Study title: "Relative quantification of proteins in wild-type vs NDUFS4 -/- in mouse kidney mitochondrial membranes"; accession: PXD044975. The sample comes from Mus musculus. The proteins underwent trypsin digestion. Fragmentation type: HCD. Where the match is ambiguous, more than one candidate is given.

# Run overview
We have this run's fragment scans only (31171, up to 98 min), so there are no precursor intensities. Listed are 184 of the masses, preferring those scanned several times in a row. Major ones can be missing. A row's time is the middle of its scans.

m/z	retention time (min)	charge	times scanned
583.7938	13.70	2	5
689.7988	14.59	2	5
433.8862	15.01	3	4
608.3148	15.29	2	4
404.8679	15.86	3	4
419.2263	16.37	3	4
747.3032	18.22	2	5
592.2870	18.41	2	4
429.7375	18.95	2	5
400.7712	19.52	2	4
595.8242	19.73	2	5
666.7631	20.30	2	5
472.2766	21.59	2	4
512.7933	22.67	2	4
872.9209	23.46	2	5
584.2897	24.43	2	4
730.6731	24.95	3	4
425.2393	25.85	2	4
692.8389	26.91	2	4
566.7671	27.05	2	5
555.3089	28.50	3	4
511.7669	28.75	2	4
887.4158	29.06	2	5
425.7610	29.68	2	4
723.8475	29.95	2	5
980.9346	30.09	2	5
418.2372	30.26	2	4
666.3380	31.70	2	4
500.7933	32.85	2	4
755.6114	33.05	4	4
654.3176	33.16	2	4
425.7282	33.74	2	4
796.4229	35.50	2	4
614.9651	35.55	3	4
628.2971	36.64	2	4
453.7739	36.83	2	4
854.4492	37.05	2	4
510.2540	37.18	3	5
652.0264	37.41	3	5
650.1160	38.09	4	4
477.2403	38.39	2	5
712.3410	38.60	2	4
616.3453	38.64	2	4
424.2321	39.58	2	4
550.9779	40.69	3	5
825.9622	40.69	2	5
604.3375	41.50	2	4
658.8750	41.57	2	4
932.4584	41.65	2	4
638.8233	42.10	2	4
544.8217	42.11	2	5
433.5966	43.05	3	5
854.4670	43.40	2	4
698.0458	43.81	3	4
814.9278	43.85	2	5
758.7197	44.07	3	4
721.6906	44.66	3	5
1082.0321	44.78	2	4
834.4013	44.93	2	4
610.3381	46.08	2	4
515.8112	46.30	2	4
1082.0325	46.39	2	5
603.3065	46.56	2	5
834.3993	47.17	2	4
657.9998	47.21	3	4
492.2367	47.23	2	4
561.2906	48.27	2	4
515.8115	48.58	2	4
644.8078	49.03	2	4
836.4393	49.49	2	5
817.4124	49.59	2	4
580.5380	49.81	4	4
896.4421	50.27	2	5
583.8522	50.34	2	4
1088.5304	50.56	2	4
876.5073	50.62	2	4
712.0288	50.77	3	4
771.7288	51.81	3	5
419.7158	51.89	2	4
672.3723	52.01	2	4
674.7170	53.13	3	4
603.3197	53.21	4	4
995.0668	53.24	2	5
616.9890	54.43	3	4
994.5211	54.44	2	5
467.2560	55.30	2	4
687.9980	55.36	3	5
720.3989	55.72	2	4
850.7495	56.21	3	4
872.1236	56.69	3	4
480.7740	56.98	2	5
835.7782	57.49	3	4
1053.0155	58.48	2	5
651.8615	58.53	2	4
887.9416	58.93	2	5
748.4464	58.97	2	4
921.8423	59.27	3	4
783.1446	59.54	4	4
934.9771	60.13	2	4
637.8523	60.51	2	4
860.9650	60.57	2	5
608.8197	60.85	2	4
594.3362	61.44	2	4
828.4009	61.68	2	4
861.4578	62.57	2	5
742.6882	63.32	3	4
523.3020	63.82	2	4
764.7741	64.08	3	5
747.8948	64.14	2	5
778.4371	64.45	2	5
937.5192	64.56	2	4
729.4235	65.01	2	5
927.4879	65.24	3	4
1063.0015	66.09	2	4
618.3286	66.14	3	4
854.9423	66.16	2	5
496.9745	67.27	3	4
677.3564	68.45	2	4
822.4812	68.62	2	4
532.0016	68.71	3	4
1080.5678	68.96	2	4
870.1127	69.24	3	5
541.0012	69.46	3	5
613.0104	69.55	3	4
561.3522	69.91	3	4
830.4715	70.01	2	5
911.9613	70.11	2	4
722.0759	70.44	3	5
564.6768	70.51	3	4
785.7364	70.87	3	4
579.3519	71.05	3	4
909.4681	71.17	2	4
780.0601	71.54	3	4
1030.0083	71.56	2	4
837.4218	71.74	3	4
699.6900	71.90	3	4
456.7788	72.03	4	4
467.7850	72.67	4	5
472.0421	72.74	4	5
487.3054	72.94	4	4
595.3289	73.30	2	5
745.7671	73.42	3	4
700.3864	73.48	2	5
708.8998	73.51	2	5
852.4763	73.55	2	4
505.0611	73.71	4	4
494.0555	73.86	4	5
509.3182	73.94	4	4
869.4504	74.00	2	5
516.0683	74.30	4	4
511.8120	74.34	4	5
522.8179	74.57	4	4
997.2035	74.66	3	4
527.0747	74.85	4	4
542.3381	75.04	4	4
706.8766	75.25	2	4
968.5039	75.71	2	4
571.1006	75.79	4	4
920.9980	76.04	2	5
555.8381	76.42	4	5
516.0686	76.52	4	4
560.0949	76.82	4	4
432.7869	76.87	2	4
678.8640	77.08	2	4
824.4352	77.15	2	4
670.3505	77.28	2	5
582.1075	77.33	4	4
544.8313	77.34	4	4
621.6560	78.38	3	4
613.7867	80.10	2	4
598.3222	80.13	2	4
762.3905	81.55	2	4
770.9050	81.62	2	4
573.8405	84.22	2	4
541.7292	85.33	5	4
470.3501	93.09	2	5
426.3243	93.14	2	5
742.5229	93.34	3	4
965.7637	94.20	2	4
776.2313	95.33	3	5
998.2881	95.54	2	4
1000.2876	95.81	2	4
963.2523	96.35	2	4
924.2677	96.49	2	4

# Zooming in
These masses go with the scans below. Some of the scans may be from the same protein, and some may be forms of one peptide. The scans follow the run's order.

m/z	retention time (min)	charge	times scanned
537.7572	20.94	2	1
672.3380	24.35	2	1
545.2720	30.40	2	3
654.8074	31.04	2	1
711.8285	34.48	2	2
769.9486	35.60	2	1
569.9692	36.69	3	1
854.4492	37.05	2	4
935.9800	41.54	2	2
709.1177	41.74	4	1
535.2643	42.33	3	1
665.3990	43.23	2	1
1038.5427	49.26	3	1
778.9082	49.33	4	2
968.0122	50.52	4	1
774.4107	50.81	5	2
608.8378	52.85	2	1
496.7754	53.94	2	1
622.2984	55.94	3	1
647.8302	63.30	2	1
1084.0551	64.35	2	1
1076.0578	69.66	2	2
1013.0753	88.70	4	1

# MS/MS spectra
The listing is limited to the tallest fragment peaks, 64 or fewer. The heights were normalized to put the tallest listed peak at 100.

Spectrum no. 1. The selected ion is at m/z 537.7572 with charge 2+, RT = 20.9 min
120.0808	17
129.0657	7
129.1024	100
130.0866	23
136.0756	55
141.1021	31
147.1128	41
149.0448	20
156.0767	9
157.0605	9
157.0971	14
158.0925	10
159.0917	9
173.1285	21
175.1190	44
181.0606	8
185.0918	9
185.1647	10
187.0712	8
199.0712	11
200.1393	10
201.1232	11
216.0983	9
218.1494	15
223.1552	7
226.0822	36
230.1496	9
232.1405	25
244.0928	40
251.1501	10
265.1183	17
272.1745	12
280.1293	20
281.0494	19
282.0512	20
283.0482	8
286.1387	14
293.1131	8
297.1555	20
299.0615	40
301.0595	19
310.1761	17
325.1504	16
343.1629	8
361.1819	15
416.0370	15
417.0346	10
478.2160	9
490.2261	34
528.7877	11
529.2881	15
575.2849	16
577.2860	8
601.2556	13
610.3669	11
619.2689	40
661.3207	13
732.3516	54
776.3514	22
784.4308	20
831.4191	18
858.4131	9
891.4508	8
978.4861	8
Leading candidate: ENVLEEEGR (firm)
Protein: PDZK1-interacting protein 1 (Pdzk1ip1, Q9CQH0)
Peak annotations: 732.35 -> y6 | 175.12 -> y1 | 619.27 -> y5 | 244.09 -> b2 | 226.08 -> b2-H2O | 490.23 -> y4 | 232.14 -> y2 | 831.42 -> y7 | 325.15 -> b3-H2O | 361.18 -> y3 | 601.26 -> y5-H2O | 158.09 -> y1-NH3 | 216.10 -> a2 | 343.16 -> b3

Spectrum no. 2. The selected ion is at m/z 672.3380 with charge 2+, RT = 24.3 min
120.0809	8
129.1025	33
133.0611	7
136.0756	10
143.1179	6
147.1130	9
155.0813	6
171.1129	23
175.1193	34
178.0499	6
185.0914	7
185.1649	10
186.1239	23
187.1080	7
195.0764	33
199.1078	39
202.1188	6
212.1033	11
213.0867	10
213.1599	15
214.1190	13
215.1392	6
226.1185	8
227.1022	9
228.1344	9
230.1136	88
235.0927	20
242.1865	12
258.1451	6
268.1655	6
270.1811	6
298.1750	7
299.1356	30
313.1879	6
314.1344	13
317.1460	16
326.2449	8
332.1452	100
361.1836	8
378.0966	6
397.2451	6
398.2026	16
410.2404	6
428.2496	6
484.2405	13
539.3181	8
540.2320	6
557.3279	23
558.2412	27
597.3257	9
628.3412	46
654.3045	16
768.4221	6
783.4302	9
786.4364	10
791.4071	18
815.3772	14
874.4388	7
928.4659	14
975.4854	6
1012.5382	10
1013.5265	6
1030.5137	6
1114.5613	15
Leading candidate: TQSVLKEPEPTD (firm)
Protein: NADH dehydrogenase [ubiquinone] flavoprotein 3, mitochondrial (Ndufv3, Q8BK30)
Peak annotations: 332.15 -> y3 | 230.11 -> b2 | 199.11 -> internal PT | 299.14 -> b3-H2O | 558.24 -> y5 | 171.11 -> internal PT-CO | 235.09 -> y2 | 317.15 -> b3 | 398.20 -> b4-H2O | 1114.56 -> y10 | 213.16 -> internal VL | 815.38 -> y7 | 928.47 -> y8 | 484.24 -> internal KEPE | 314.13 -> y3-H2O | 242.19 -> internal LK | 212.10 -> b2-H2O | 213.09 -> b2-NH3 | 786.44 -> b7 | 185.16 -> internal VL-CO | 1012.54 -> b9 | 227.10 -> internal EP | 187.11 -> internal SV | 540.23 -> y5-H2O | 258.15 -> internal KE | 768.42 -> b7-H2O | 428.25 -> internal QSVL | 202.12 -> a2

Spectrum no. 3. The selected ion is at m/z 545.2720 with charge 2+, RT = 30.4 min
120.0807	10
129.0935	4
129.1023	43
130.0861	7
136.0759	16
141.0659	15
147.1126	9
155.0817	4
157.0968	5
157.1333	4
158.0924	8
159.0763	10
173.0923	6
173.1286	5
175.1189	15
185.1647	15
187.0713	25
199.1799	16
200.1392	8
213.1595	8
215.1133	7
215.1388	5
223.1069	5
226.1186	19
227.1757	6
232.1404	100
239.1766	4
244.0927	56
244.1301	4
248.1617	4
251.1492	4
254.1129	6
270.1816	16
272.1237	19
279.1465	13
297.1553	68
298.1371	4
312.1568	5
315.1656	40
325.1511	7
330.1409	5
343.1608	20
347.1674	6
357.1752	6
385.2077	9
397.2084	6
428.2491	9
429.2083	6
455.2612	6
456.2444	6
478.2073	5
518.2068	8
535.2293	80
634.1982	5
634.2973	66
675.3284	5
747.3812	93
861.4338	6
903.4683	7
Leading candidate: ADGVLVGMDGR (firm)
Protein: PDZK1-interacting protein 1 (Pdzk1ip1, Q9CQH0)
Peak annotations: 232.14 -> y2 | 747.38 -> y7 | 535.23 -> y5 | 634.30 -> y6 | 244.09 -> b3 | 129.10 -> internal GV-CO | 315.17 -> a4 | 187.07 -> b2 | 343.16 -> b4 | 272.12 -> internal DGV | 270.18 -> internal GVL | 175.12 -> y1 | 185.16 -> internal VL-CO | 159.08 -> a2 | 428.25 -> a5 | 385.21 -> internal DGVL | 158.09 -> y1-NH3 | 213.16 -> internal VL | 518.21 -> y5-NH3 | 903.47 -> y9 | 215.11 -> y2-NH3 | 325.15 -> b4-H2O | 347.17 -> y3 | 456.24 -> b5 | 330.14 -> y3-NH3 | 157.10 -> internal GV | 478.21 -> y4

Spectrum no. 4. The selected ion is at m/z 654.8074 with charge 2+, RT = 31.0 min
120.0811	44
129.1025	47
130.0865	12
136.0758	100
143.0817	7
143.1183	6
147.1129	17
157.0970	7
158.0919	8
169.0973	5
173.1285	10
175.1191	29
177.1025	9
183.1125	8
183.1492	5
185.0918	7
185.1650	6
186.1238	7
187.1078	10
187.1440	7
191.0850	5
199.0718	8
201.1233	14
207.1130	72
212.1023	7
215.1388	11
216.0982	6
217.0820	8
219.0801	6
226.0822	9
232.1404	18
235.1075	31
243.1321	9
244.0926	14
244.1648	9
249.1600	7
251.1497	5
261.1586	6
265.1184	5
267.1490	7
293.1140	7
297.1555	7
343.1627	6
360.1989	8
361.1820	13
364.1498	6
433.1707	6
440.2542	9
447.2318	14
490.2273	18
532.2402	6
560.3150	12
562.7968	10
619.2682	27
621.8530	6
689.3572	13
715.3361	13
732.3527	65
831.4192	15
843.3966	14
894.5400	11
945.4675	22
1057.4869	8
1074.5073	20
Relative to scan 1, the neutral mass is about 234.10 Da heavier. Recurring here: that scan's y1, y2, y3, y4, y5, y6 and y7.
Leading candidate: AYENVLEEEGR (firm)
Protein: PDZK1-interacting protein 1 (Pdzk1ip1, Q9CQH0)
Peak annotations: 136.08 -> imm Y | 207.11 -> a2 | 732.35 -> y6 | 235.11 -> b2 | 175.12 -> y1 | 619.27 -> y5 | 945.47 -> y8 | 1074.51 -> y9 | 490.23 -> y4 | 232.14 -> y2 | 831.42 -> y7 | 244.09 -> internal EN | 361.18 -> y3 | 215.14 -> internal LE-CO | 243.13 -> internal LE | 226.08 -> internal EN-H2O | 158.09 -> y1-NH3 | 1057.49 -> y9-NH3 | 293.11 -> internal YE | 343.16 -> internal ENV | 364.15 -> b3 | 216.10 -> internal EN-CO | 265.12 -> internal YE-CO

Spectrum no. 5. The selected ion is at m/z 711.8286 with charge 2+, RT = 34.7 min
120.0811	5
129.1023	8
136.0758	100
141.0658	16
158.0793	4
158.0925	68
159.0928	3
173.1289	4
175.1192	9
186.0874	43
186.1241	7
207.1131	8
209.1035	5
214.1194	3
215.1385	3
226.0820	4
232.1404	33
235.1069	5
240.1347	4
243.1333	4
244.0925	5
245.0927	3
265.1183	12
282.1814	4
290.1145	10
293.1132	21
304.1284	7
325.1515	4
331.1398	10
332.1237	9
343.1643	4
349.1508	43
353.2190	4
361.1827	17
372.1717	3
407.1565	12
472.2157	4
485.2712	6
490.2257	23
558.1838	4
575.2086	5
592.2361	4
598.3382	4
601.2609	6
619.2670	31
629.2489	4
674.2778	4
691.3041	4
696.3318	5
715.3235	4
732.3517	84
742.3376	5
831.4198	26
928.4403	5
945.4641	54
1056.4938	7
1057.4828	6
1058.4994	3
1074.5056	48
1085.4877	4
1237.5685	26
Against scan 4, the neutral mass is about 114.04 Da heavier. Recurring here: scan 4's y2, y3, y4, y5, y6, y7, y8 and y9. Moved by the same mass: that scan's b2 to 349.15 (b3 here).
Leading candidate: NAYENVLEEEGR (firm)
Protein: PDZK1-interacting protein 1 (Pdzk1ip1, Q9CQH0)
Peak annotations: 136.08 -> imm Y | 732.35 -> y6 | 158.09 -> a2 | 945.46 -> y8 | 1074.51 -> y9 | 186.09 -> b2 | 349.15 -> b3 | 232.14 -> y2 | 619.27 -> y5 | 1237.57 -> y10 | 831.42 -> y7 | 490.23 -> y4 | 293.11 -> internal YE | 361.18 -> y3 | 265.12 -> internal YE-CO | 407.16 -> internal YEN | 331.14 -> b3-H2O | 175.12 -> y1 | 332.12 -> b3-NH3 | 207.11 -> internal AY-CO | 1056.49 -> y9-H2O | 186.12 -> internal NV-CO | 1057.48 -> y9-NH3 | 601.26 -> y5-H2O | 928.44 -> y8-NH3 | 244.09 -> internal EN | 235.11 -> internal AY | 575.21 -> b5-NH3 | 674.28 -> b6-NH3 | 691.30 -> b6 | 715.32 -> y6-NH3 | 243.13 -> internal LE | 226.08 -> internal EN-H2O | 472.22 -> y4-H2O | 592.24 -> b5 | 215.14 -> internal LE-CO | 214.12 -> internal NV

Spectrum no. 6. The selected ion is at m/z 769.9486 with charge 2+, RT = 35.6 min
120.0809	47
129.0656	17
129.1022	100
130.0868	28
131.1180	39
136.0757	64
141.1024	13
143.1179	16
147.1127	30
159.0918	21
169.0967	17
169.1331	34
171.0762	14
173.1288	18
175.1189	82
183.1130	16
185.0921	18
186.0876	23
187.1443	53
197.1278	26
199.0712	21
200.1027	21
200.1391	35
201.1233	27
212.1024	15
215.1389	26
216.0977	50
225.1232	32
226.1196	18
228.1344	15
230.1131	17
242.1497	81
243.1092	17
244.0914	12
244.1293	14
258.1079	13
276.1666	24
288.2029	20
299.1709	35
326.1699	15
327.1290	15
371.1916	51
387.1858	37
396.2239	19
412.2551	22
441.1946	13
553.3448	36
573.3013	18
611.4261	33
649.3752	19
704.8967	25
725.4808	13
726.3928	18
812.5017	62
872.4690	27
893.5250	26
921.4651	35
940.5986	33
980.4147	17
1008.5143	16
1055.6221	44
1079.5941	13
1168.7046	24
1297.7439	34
Leading candidate: LQELDKSNPILLR (firm)
Protein: Glutamate carboxypeptidase 2 (Folh1, O35409)
Peak annotations: 175.12 -> y1 | 242.15 -> b2 | 812.50 -> y7 | 371.19 -> b3 | 1055.62 -> y9 | 1297.74 -> y11 | 940.60 -> y8 | 611.43 -> y5 | 225.12 -> b2-NH3 | 704.90 -> y12-NH3^2 | 1168.70 -> y10 | 288.20 -> y2 | 649.38 -> y11^2 | 1008.51 -> b9-NH3

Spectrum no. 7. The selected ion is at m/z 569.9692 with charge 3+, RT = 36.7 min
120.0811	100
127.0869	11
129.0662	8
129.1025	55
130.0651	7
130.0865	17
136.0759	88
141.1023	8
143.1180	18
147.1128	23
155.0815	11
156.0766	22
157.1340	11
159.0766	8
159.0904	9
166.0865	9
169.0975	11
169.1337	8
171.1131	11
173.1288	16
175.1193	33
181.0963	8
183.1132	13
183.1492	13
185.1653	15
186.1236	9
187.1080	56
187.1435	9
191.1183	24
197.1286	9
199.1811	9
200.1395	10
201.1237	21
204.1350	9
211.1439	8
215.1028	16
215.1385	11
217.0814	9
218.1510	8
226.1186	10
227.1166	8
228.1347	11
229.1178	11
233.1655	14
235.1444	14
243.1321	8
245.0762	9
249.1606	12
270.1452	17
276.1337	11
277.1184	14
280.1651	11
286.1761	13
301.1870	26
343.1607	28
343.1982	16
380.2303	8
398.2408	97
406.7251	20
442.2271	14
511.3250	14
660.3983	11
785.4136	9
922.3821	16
Leading candidate: DVQVIDEQGNVLPPGK (firm)
Protein: Acyl-coenzyme A synthetase ACSM2, mitochondrial (Acsm2, Q8K0L3)
Peak annotations: 398.24 -> y4 | 187.11 -> a2 | 129.10 -> y1-H2O | 343.16 -> b3 | 301.19 -> y3 | 147.11 -> y1 | 130.09 -> y1-NH3 | 215.10 -> b2 | 442.23 -> b4 | 511.33 -> y5 | 186.12 -> y2-H2O | 204.14 -> y2 | 380.23 -> y4-H2O

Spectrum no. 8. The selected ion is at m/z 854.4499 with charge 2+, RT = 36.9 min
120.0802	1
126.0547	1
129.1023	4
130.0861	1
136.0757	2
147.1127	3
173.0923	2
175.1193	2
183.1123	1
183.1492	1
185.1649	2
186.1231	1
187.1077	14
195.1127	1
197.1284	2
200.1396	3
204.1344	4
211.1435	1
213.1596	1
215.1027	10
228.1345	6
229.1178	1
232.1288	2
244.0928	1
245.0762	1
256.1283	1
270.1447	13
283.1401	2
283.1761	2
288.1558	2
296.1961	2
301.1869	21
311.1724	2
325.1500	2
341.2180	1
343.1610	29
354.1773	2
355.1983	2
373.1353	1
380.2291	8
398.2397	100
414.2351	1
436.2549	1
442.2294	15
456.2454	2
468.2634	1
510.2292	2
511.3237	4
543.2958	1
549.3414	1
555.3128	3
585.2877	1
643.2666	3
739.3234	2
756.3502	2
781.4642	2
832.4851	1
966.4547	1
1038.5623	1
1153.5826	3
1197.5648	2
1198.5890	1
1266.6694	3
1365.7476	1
Same neutral mass as scan 7, in a different charge state and at about the same time. The peaks in common include scan 7's b2, b3, b4, y1, y2, y3, y4 and y5.
Leading candidate: DVQVIDEQGNVLPPGK (firm)
Protein: Acyl-coenzyme A synthetase ACSM2, mitochondrial (Acsm2, Q8K0L3)
Peak annotations: 398.24 -> y4 | 343.16 -> b3 | 301.19 -> y3 | 442.23 -> b4 | 187.11 -> a2 | 215.10 -> b2 | 380.23 -> y4-H2O | 228.13 -> internal VQ | 511.32 -> y5 | 204.13 -> y2 | 129.10 -> y1-H2O | 200.14 -> internal VQ-CO | 1153.58 -> y11 | 1266.67 -> y12 | 147.11 -> y1 | 555.31 -> b5 | 185.16 -> internal VI-CO | 456.25 -> internal QVID | 1197.56 -> b11 | 325.15 -> b3-H2O | 283.18 -> y3-H2O | 966.45 -> b9-H2O | 183.15 -> internal LP-CO | 130.09 -> y1-NH3 | 1365.75 -> y13 | 1038.56 -> y10 | 186.12 -> y2-H2O | 341.22 -> internal QVI | 195.11 -> internal PP | 229.12 -> internal ID | 213.16 -> internal VI | 211.14 -> internal LP | 373.14 -> internal DEQ | 245.08 -> internal DE | 414.24 -> a4

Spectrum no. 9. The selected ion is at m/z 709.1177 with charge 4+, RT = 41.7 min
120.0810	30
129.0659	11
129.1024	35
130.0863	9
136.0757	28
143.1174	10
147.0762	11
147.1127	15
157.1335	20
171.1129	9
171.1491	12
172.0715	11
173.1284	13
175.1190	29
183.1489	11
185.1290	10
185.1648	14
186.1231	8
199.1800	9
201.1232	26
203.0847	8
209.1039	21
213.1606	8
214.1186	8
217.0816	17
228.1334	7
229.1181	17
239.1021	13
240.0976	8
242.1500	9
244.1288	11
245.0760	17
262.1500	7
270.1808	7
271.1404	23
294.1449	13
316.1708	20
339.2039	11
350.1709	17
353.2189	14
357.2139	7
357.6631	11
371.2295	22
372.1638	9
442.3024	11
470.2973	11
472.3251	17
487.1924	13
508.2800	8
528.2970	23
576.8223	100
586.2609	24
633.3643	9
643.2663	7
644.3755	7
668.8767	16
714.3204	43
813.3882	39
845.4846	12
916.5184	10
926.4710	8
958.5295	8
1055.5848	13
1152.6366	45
Leading candidate: AHYDVQVIDEQGNVLPPGKEGDIAIR (firm)
Protein: Acyl-coenzyme A synthetase ACSM2, mitochondrial (Acsm2, Q8K0L3)
Peak annotations: 576.82 -> y11^2 | 1152.64 -> y11 | 714.32 -> b6 | 813.39 -> b7 | 175.12 -> y1 | 136.08 -> imm Y | 201.12 -> internal ID-CO | 586.26 -> b5 | 271.14 -> internal GNV | 528.30 -> y10^2 | 209.10 -> b2 | 157.13 -> internal IA-CO | 472.33 -> y4 | 217.08 -> internal DE-CO | 245.08 -> internal DE | 229.12 -> internal ID | 185.16 -> internal VI-CO | 1055.58 -> y10 | 487.19 -> b4 | 172.07 -> internal GN | 357.66 -> b6^2 | 185.13 -> internal IA | 633.36 -> y12^2 | 372.16 -> b3 | 186.12 -> internal GK | 958.53 -> y9 | 214.12 -> internal NV | 926.47 -> b8 | 213.16 -> internal VI | 644.38 -> y6 | 228.13 -> internal VQ

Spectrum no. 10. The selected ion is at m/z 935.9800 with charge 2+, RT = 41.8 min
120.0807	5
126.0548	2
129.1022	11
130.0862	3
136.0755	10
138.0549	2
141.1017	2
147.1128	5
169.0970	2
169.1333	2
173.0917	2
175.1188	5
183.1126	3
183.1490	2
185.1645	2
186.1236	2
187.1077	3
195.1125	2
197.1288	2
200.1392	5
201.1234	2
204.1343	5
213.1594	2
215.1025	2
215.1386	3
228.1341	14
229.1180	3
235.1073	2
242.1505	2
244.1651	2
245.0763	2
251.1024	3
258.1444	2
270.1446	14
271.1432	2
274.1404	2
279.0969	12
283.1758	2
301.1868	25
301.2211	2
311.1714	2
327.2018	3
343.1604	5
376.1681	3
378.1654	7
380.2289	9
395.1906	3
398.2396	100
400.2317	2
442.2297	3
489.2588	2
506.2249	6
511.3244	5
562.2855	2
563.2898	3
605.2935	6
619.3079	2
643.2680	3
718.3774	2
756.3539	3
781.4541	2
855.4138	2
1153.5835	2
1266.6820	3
Against scan 7, this peptide measures about 163.06 Da heavier. The peaks in common include that scan's y1, y2, y3, y4 and y5. Shifted by that mass: scan 7's b2 to 378.17 (b3 here), b3 to 506.22 (b4 here), b4 to 605.29 (b5 here).
Leading candidate: YDVQVIDEQGNVLPPGK (firm)
Protein: Acyl-coenzyme A synthetase ACSM2, mitochondrial (Acsm2, Q8K0L3)
Peak annotations: 398.24 -> y4 | 301.19 -> y3 | 228.13 -> internal VQ | 279.10 -> b2 | 129.10 -> y1-H2O | 136.08 -> imm Y | 380.23 -> y4-H2O | 378.17 -> b3 | 506.22 -> b4 | 605.29 -> b5 | 147.11 -> y1 | 343.16 -> internal DVQ | 204.13 -> y2 | 200.14 -> internal VQ-CO | 511.32 -> y5 | 187.11 -> y2-NH3 | 442.23 -> internal DVQV | 327.20 -> internal VQV | 130.09 -> y1-NH3 | 251.10 -> a2 | 229.12 -> internal ID | 1153.58 -> y11 | 185.16 -> internal VI-CO | 245.08 -> internal DE | 283.18 -> y3-H2O | 186.12 -> y2-H2O | 781.45 -> y8 | 213.16 -> internal VI | 215.10 -> internal DV | 201.12 -> internal ID-CO | 195.11 -> internal PP | 718.38 -> b6

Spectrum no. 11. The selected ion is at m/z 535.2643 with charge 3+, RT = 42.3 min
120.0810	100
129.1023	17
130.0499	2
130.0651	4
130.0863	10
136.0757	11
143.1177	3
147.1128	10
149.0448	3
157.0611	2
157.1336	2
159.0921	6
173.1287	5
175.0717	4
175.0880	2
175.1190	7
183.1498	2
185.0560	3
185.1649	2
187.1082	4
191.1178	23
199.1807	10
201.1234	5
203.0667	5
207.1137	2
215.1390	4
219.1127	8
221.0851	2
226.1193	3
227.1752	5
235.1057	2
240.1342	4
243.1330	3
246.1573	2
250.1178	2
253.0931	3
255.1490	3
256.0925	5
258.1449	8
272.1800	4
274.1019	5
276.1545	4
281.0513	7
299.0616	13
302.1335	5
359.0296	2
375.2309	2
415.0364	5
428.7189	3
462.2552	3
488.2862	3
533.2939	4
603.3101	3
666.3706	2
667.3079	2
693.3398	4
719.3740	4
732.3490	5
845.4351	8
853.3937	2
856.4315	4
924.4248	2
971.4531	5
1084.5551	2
Leading candidate: FASDVIDHWASVEK (firm)
Protein: Acyl-coenzyme A synthetase ACSM2, mitochondrial (Acsm2, Q8K0L3)
Peak annotations: 120.08 -> imm F | 191.12 -> a2 | 129.10 -> y1-H2O | 147.11 -> y1 | 130.09 -> y1-NH3 | 219.11 -> b2 | 258.14 -> y2-H2O | 159.09 -> imm W | 256.09 -> internal ASD-H2O | 302.13 -> internal SDV | 971.45 -> y8 | 203.07 -> internal SD | 274.10 -> internal ASD | 175.07 -> internal SD-CO | 187.11 -> internal SV | 533.29 -> y5 | 693.34 -> y12^2 | 276.15 -> y2 | 856.43 -> y7 | 719.37 -> y6 | 185.06 -> internal SD-H2O | 253.09 -> internal DH | 462.26 -> y4 | 428.72 -> y7^2 | 1084.56 -> y9

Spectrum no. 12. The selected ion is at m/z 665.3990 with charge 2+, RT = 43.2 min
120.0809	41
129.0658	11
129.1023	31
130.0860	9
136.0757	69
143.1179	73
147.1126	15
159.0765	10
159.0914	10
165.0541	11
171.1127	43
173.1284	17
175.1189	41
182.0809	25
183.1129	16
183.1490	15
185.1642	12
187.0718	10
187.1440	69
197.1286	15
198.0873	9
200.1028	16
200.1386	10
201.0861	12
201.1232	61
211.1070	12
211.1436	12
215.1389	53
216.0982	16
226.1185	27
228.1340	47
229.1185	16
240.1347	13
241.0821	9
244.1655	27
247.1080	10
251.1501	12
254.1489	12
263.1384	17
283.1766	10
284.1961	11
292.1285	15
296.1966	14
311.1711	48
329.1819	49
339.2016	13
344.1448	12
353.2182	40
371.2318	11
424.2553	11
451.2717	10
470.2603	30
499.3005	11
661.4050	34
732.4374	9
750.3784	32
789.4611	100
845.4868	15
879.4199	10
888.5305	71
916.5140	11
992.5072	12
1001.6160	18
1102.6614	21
Leading candidate: INTLVGAPIIYR (firm)
Protein: Acyl-coenzyme A synthetase ACSM2, mitochondrial (Acsm2, Q8K0L3)
Peak annotations: 789.46 -> y7 | 888.53 -> y8 | 136.08 -> imm Y | 329.18 -> b3 | 311.17 -> b3-H2O | 228.13 -> b2 | 175.12 -> y1 | 661.41 -> y5 | 226.12 -> internal GAP | 1102.66 -> y10 | 1001.62 -> y9 | 339.20 -> internal GAPI | 211.11 -> b2-NH3 | 424.26 -> b4-H2O | 371.23 -> internal TLVG | 200.14 -> a2 | 732.44 -> y6

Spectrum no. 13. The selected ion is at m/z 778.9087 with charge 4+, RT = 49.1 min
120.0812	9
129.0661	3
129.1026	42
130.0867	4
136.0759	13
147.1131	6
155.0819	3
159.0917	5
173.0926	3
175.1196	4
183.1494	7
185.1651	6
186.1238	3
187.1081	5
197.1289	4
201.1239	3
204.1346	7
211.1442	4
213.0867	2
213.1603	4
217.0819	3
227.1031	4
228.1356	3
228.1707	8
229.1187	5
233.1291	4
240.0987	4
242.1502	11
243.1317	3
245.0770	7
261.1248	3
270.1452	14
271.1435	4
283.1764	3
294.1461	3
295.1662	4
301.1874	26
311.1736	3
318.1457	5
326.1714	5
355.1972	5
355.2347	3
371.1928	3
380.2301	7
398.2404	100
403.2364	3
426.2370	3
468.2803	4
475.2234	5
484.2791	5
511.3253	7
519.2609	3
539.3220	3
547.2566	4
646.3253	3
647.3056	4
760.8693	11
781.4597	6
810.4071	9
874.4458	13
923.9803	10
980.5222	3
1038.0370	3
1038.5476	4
Compared with scan 10, this peptide measures about 1241.66 Da heavier. Recurring here: that scan's y1, y2, y3, y4, y5 and y8.
Leading candidate: VKPGYLGTAFAHYDVQVIDEQGNVLPPGK (good)
Protein: Acyl-coenzyme A synthetase ACSM2, mitochondrial (Acsm2, Q8K0L3)
Peak annotations: 398.24 -> y4 | 129.10 -> y1-H2O | 301.19 -> y3 | 874.45 -> b16^2 | 136.08 -> imm Y | 923.98 -> b17^2 | 120.08 -> imm F | 228.17 -> b2 | 380.23 -> y4-H2O | 511.33 -> y5 | 204.13 -> y2 | 245.08 -> internal DE | 781.46 -> y8 | 185.17 -> internal VI-CO | 147.11 -> y1 | 187.11 -> y2-NH3 | 229.12 -> internal ID | 318.15 -> internal PGY | 1038.55 -> b19^2+i | 213.16 -> internal VI | 130.09 -> y1-NH3 | 211.14 -> b2-NH3 | 186.12 -> y2-H2O | 217.08 -> internal DE-CO | 173.09 -> internal TA | 980.52 -> b18^2 | 155.08 -> internal PG | 201.12 -> internal ID-CO | 283.18 -> y3-H2O | 228.14 -> internal VQ | 1038.04 -> b19^2

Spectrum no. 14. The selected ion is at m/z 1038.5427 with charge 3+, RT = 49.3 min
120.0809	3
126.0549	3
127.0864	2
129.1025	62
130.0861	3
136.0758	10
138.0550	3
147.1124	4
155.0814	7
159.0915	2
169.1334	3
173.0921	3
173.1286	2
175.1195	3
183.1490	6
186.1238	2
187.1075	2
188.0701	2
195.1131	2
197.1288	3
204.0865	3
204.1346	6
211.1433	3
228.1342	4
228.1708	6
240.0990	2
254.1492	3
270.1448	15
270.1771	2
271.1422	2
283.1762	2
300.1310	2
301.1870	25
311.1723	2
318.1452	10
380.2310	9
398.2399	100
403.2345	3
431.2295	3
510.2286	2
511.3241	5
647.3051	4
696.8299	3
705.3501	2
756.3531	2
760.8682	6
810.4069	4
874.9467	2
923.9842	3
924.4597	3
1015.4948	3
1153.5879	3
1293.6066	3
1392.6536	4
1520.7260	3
Leading candidate: VKPGYLGTAFAHYDVQVIDEQGNVLPPGK selected as M+1 (good)
Protein: Acyl-coenzyme A synthetase ACSM2, mitochondrial (Acsm2, Q8K0L3)
Peak annotations: 398.24 -> y4 | 129.10 -> y1-H2O | 301.19 -> y3 | 318.15 -> internal PGY | 136.08 -> imm Y | 380.23 -> y4-H2O | 155.08 -> internal PG | 760.87 -> b14^2 | 204.13 -> y2 | 228.17 -> b2 | 511.32 -> y5 | 147.11 -> y1 | 810.41 -> b15^2 | 228.13 -> internal VQ | 120.08 -> imm F | 1153.59 -> y11 | 431.23 -> internal PGYL | 173.09 -> internal TA | 130.09 -> y1-NH3 | 211.14 -> b2-NH3 | 923.98 -> b17^2 | 187.11 -> y2-NH3 | 283.18 -> y3-H2O | 195.11 -> internal PP | 271.14 -> internal GNV | 127.09 -> internal PG-CO | 186.12 -> y2-H2O | 300.13 -> internal QGN

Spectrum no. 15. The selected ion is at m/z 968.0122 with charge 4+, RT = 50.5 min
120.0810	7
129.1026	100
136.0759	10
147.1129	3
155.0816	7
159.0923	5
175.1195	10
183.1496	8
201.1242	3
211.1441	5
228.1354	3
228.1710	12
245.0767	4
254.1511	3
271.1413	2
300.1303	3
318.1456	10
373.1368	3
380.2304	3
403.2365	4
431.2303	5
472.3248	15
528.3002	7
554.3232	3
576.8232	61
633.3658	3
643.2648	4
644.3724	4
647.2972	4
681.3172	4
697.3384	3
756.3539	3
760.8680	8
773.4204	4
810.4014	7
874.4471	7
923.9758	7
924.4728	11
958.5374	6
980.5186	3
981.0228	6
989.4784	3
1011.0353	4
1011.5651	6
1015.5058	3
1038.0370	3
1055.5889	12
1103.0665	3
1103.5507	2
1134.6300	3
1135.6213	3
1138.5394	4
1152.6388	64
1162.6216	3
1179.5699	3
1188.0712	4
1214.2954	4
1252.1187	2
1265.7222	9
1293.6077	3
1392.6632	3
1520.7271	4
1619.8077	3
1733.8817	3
Leading candidate: VKPGYLGTAFAHYDVQVIDEQGNVLPPGKEGDIAIR selected as M+2 (good)
Protein: Acyl-coenzyme A synthetase ACSM2, mitochondrial (Acsm2, Q8K0L3)
Peak annotations: 1152.64 -> y11 | 576.82 -> y11^2 | 472.32 -> y4 | 228.17 -> b2 | 1055.59 -> y10 | 924.47 -> b17^2+i | 136.08 -> imm Y | 318.15 -> internal PGY | 175.12 -> y1 | 1265.72 -> y12 | 760.87 -> b14^2 | 528.30 -> y10^2 | 155.08 -> internal PG | 923.98 -> b17^2 | 120.08 -> imm F | 874.45 -> b16^2 | 958.54 -> y9 | 981.02 -> b18^2+i | 431.23 -> internal PGYL | 211.14 -> b2-NH3 | 245.08 -> internal DE | 773.42 -> y7 | 1011.04 -> y19^2 | 644.37 -> y6 | 1135.62 -> y11-NH3 | 980.52 -> b18^2 | 1038.04 -> b19^2 | 373.14 -> internal DEQ | 633.37 -> y12^2 | 380.23 -> internal PPGK | 228.14 -> internal VQ | 1134.63 -> y11-H2O | 300.13 -> internal QGN | 1619.81 -> b15 | 1252.12 -> b23^2 | 271.14 -> internal GNV

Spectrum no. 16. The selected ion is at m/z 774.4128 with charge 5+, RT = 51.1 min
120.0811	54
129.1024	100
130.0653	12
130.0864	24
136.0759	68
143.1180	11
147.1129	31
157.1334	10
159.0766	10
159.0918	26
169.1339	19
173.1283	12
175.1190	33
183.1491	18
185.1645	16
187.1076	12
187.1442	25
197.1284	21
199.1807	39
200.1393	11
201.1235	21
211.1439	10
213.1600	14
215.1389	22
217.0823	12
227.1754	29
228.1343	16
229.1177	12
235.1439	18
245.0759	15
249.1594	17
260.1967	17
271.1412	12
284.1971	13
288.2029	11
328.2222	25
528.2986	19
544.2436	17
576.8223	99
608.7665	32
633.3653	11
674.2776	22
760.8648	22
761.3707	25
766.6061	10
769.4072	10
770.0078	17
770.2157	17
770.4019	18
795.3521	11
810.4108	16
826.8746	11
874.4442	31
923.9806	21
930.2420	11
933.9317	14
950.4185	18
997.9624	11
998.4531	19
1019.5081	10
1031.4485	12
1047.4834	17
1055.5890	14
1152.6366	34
Leading candidate: VKPGYLGTAFAHYDVQVIDEQGNVLPPGKEGDIAIR selected as M+1 (tentative)
Protein: Acyl-coenzyme A synthetase ACSM2, mitochondrial (Acsm2, Q8K0L3), if the peptide is right
Peak annotations: 576.82 -> y11^2 | 136.08 -> imm Y | 120.08 -> imm F | 1152.64 -> y11 | 175.12 -> y1 | 874.44 -> b16^2 | 923.98 -> b17^2 | 528.30 -> y10^2 | 810.41 -> b15^2 | 1055.59 -> y10 | 271.14 -> internal GNV | 288.20 -> y2 | 633.37 -> y12^2 | 211.14 -> b2-NH3

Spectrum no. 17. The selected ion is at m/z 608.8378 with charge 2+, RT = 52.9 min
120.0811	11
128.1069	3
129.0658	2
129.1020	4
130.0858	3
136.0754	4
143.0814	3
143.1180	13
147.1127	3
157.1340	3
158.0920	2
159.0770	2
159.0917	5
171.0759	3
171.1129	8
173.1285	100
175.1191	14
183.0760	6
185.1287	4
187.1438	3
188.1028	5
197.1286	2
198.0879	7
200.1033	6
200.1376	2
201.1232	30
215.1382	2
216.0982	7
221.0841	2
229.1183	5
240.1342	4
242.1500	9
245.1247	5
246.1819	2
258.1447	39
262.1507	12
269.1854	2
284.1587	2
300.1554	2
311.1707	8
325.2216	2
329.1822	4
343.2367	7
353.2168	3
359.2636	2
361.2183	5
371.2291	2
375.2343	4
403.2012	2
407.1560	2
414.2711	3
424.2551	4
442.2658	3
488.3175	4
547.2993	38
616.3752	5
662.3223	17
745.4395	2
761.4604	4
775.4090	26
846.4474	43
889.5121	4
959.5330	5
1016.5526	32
Leading candidate: KELFQEAPVR (firm)
Protein: Butyrophilin-like protein 1 (Btnl1, Q7TST0)
Peak annotations: 258.14 -> b2 | 175.12 -> y1 | 120.08 -> imm F | 343.24 -> a3 | 959.53 -> y8 | 240.13 -> b2-H2O | 353.22 -> b3-H2O | 371.23 -> b3 | 158.09 -> y1-NH3

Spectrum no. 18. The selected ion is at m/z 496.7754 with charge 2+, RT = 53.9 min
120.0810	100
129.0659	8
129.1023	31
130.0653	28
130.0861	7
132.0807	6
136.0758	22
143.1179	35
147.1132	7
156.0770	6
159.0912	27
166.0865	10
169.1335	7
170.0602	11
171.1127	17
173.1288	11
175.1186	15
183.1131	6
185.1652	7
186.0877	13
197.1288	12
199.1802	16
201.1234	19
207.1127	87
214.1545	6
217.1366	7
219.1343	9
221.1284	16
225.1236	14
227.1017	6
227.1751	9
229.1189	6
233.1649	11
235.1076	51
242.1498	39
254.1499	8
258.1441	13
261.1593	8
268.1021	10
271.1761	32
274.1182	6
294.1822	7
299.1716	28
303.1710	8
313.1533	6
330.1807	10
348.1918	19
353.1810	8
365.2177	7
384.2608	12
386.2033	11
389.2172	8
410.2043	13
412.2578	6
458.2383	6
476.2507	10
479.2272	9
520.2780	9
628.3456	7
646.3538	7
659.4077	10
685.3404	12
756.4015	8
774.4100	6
Leading candidate: INALSFQSL (tentative)
Protein: Outer kinetochore KNL1 complex subunit KNL1 (Knl1, Q66JQ7), if the peptide is right
Peak annotations: 120.08 -> imm F | 271.18 -> a3 | 299.17 -> b3 | 348.19 -> internal LSF | 201.12 -> y2-H2O | 384.26 -> a4 | 386.20 -> internal NALS | 476.25 -> y4-H2O | 330.18 -> internal LSF-H2O | 219.13 -> y2 | 756.40 -> b7-H2O | 646.35 -> b6 | 628.35 -> b6-H2O | 774.41 -> b7 | 412.26 -> b4

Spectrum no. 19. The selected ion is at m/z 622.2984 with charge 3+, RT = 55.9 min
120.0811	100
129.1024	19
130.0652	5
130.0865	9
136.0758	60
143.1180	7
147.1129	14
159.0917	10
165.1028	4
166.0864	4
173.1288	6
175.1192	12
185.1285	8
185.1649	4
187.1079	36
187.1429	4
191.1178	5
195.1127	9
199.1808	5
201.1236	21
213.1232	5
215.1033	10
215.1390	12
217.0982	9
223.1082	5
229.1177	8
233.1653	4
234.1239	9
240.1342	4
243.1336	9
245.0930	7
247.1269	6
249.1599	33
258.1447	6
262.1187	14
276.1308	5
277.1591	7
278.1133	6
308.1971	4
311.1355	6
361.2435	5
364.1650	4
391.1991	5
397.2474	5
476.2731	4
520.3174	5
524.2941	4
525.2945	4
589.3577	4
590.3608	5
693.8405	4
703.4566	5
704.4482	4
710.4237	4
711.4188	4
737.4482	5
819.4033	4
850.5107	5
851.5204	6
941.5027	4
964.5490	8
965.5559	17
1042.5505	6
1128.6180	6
Leading candidate: FNFASDVIDHWASVEK (tentative)
Protein: Acyl-coenzyme A synthetase ACSM2, mitochondrial (Acsm2, Q8K0L3), if the peptide is right
Peak annotations: 120.08 -> imm F | 129.10 -> y1-H2O | 262.12 -> b2 | 147.11 -> y1 | 159.09 -> imm W | 130.09 -> y1-NH3 | 234.12 -> a2 | 245.09 -> b2-NH3 | 258.14 -> y2-H2O

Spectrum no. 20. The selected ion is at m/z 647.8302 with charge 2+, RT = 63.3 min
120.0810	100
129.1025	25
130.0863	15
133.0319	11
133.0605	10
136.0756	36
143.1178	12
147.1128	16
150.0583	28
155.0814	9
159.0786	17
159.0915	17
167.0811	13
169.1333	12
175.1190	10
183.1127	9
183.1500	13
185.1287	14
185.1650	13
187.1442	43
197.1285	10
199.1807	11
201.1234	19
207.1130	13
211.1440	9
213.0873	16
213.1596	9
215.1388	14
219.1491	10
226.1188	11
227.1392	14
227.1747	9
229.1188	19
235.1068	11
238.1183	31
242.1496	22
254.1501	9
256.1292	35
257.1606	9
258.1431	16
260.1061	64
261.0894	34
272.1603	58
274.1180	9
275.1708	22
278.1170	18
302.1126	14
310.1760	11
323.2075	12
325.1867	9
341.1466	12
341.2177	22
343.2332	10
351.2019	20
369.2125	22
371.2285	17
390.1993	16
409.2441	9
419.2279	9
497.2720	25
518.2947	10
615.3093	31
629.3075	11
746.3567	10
Leading candidate: TGLVFMPGTIQM (firm)
Protein: Acyl-coenzyme A synthetase ACSM2, mitochondrial (Acsm2, Q8K0L3)
Peak annotations: 120.08 -> imm F | 260.11 -> y2-H2O | 272.16 -> b3 | 256.13 -> internal PGT | 261.09 -> y2-NH3 | 238.12 -> internal PGT-H2O | 150.06 -> y1 | 497.27 -> internal PGTIQ | 369.21 -> internal PGTI | 278.12 -> y2 | 159.08 -> b2 | 371.23 -> b4 | 343.23 -> a4 | 518.29 -> b5 | 254.15 -> b3-H2O

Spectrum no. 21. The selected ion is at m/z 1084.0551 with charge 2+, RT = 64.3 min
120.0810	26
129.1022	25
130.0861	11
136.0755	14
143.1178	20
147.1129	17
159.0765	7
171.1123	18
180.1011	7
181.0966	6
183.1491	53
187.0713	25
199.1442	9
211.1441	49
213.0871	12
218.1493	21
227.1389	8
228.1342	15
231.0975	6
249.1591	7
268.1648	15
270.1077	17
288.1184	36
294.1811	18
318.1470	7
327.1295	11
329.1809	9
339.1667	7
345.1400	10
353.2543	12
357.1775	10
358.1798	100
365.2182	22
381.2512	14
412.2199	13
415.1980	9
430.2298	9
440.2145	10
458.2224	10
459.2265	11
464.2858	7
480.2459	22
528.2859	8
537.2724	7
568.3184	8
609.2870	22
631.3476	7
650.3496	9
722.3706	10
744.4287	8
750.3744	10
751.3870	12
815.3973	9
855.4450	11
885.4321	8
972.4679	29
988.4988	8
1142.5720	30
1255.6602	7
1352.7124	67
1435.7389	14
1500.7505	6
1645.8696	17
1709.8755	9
Leading candidate: GIGETPIM[+15.9949]PLGISYIEDFAK (firm)
Protein: Solute carrier organic anion transporter family member 1A1 (Slco1a1, Q9QXZ6) (or a close relative)
Peak annotations: 358.18 -> internal PIM[+15.9949] | 1352.71 -> y12 | 183.15 -> internal PI-CO | 211.14 -> internal PI | 288.12 -> internal GET | 1142.57 -> y10 | 972.47 -> y8 | 120.08 -> imm F | 187.07 -> internal GE | 129.10 -> y1-H2O | 365.22 -> y3 | 480.25 -> y4 | 609.29 -> y5 | 218.15 -> y2 | 143.12 -> a2 | 171.11 -> b2 | 270.11 -> internal GET-H2O | 147.11 -> y1 | 228.13 -> b3 | 268.16 -> internal PLG | 136.08 -> imm Y | 1435.74 -> y13-CH4SO | 381.25 -> internal PLGI | 213.09 -> internal ET-H2O | 459.23 -> internal TPIM[+15.9949] | 855.45 -> y15^2 | 130.09 -> y1-NH3 | 722.37 -> y6 | 458.22 -> b5 | 440.21 -> b5-H2O | 750.37 -> y13^2 | 357.18 -> b4 | 329.18 -> a4 | 430.23 -> a5 | 1709.88 -> y15 | 650.35 -> b7-H2O | 415.20 -> internal M[+15.9949]PLG | 815.40 -> b8 | 568.32 -> internal PIM[+15.9949]PL | 885.43 -> y7 | 159.08 -> internal GE-CO | 1255.66 -> y11 | 339.17 -> b4-H2O | 537.27 -> b6-H2O | 631.35 -> internal PLGISY | 231.10 -> internal ET

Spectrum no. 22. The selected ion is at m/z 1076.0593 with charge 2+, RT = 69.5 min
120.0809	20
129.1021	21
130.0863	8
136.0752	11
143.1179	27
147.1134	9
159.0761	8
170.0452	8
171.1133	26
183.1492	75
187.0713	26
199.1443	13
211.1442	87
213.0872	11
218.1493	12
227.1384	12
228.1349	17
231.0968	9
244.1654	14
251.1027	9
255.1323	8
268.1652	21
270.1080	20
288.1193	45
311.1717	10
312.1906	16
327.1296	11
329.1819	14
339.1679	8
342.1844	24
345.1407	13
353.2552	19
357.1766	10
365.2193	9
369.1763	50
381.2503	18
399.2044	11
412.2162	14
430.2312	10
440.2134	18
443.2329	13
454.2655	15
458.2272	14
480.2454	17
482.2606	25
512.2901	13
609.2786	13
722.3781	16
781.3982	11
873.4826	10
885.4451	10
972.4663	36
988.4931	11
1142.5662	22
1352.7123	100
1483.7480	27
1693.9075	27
Compared with scan 21, this peptide measures about 15.99 Da lighter. Recurring here: scan 21's y3, y4, y5, y6, y7, y8, y10 and y12. Moved by the same mass: scan 21's y15 to 1693.91.
Leading candidate: GIGETPIMPLGISYIEDFAK (firm)
Protein: Solute carrier organic anion transporter family member 1A1 (Slco1a1, Q9QXZ6) (or a close relative)
Peak annotations: 1352.71 -> y12 | 211.14 -> internal PI | 183.15 -> internal PI-CO | 288.12 -> internal GET | 972.47 -> y8 | 1693.91 -> y15 | 143.12 -> a2 | 1483.75 -> y13 | 187.07 -> internal GE | 171.11 -> b2 | 342.18 -> internal PIM | 1142.57 -> y10 | 129.10 -> y1-H2O | 268.17 -> internal PLG | 270.11 -> internal GET-H2O | 120.08 -> imm F | 440.21 -> b5-H2O | 381.25 -> internal PLGI | 228.13 -> b3 | 480.25 -> y4 | 312.19 -> internal TPI | 722.38 -> y6 | 458.23 -> b5 | 329.18 -> a4 | 609.28 -> y5 | 443.23 -> internal TPIM | 218.15 -> y2 | 213.09 -> internal ET-H2O | 399.20 -> internal MPLG | 136.08 -> imm Y | 781.40 -> b8-H2O | 430.23 -> a5 | 885.45 -> y7 | 357.18 -> b4 | 147.11 -> y1 | 251.10 -> internal SY | 231.10 -> internal ET | 365.22 -> y3 | 159.08 -> internal GE-CO | 339.17 -> b4-H2O | 130.09 -> y1-NH3

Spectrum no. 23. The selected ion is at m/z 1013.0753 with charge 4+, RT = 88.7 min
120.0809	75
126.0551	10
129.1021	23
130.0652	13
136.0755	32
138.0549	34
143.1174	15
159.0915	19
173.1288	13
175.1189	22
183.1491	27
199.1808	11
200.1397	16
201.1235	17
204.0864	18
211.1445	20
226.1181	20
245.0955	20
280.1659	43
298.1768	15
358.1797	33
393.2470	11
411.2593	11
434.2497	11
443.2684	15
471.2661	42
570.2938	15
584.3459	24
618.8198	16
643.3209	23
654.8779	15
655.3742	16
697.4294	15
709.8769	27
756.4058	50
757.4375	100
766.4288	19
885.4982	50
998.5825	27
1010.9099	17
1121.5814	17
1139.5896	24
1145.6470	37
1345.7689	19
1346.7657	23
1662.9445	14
Leading candidate: SSLAHFLPQGTPISLIPM[+15.9949]LIIIETISLFIQPMALAVR selected as M+2 (good)
Protein: ATP synthase F(0) complex subunit a (Mtatp6, P00848)
Peak annotations: 757.44 -> y7 | 120.08 -> imm F | 885.50 -> y8 | 756.41 -> b7 | 280.17 -> internal PIS-H2O | 471.27 -> internal LIPM[+15.9949] | 1145.65 -> y10 | 358.18 -> internal IPM[+15.9949] | 183.15 -> internal LP-CO | 709.88 -> b14-H2O^2 | 998.58 -> y9 | 584.35 -> internal PM[+15.9949]LII | 1139.59 -> b11 | 643.32 -> b6 | 1346.77 -> y12+i | 175.12 -> y1 | 226.12 -> internal PQ | 245.10 -> internal PM[+15.9949] | 211.14 -> internal LP | 766.43 -> b15-H2O^2 | 1345.77 -> y12 | 1121.58 -> b11-H2O | 201.12 -> internal SL | 618.82 -> b12^2 | 570.29 -> b11^2 | 298.18 -> internal PIS | 697.43 -> internal PM[+15.9949]LIII | 1662.94 -> b16 | 173.13 -> internal SL-CO | 411.26 -> internal PISL

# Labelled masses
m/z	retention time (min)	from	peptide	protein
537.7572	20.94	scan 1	ENVLEEEGR	Pdzk1ip1
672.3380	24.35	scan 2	TQSVLKEPEPTD	Ndufv3
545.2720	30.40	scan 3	ADGVLVGMDGR	Pdzk1ip1
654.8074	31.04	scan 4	AYENVLEEEGR	Pdzk1ip1
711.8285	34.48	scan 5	NAYENVLEEEGR	Pdzk1ip1
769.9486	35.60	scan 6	LQELDKSNPILLR	Folh1
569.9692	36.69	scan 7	DVQVIDEQGNVLPPGK	Acsm2
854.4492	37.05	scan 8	DVQVIDEQGNVLPPGK	Acsm2
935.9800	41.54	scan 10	YDVQVIDEQGNVLPPGK	Acsm2
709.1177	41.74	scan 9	AHYDVQVIDEQGNVLPPGKEGDIAIR	Acsm2
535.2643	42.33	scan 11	FASDVIDHWASVEK	Acsm2
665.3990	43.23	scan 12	INTLVGAPIIYR	Acsm2
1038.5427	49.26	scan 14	VKPGYLGTAFAHYDVQVIDEQGNVLPPGK selected as M+1	Acsm2
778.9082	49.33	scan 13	VKPGYLGTAFAHYDVQVIDEQGNVLPPGK	Acsm2
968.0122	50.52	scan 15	VKPGYLGTAFAHYDVQVIDEQGNVLPPGKEGDIAIR selected as M+2	Acsm2
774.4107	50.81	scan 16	VKPGYLGTAFAHYDVQVIDEQGNVLPPGKEGDIAIR selected as M+1 (uncertain)	Acsm2, if the peptide is right
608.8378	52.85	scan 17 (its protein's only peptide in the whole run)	KELFQEAPVR	Btnl1 (rests on one peptide)
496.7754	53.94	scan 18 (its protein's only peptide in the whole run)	INALSFQSL (uncertain)	Knl1, if the peptide is right (rests on one peptide)
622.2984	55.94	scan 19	FNFASDVIDHWASVEK (uncertain)	Acsm2, if the peptide is right
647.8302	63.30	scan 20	TGLVFMPGTIQM	Acsm2
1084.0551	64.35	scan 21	GIGETPIM[+15.9949]PLGISYIEDFAK	Slco1a1 (or a close relative)
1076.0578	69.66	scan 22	GIGETPIMPLGISYIEDFAK	Slco1a1 (or a close relative)
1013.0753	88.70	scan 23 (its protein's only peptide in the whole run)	SSLAHFLPQGTPISLIPM[+15.9949]LIIIETISLFIQPMALAVR selected as M+2	Mtatp6 (rests on one peptide)

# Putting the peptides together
- Scans 1, 3, 4 and 5: 4 peptides of PDZK1-interacting protein 1 (Pdzk1ip1, Q9CQH0). These scans cover residues 72-82 and 97-108 of its 114 residues.
- Scans 7, 8, 9, 10, 11, 12, 13, 14, 15 and 20: 8 peptides of Acyl-coenzyme A synthetase ACSM2, mitochondrial (Acsm2, Q8K0L3). These scans cover residues 46-59, 129-140, 306-317 and 379-414 of its 575 residues. Scans 16 and 19 may belong here too.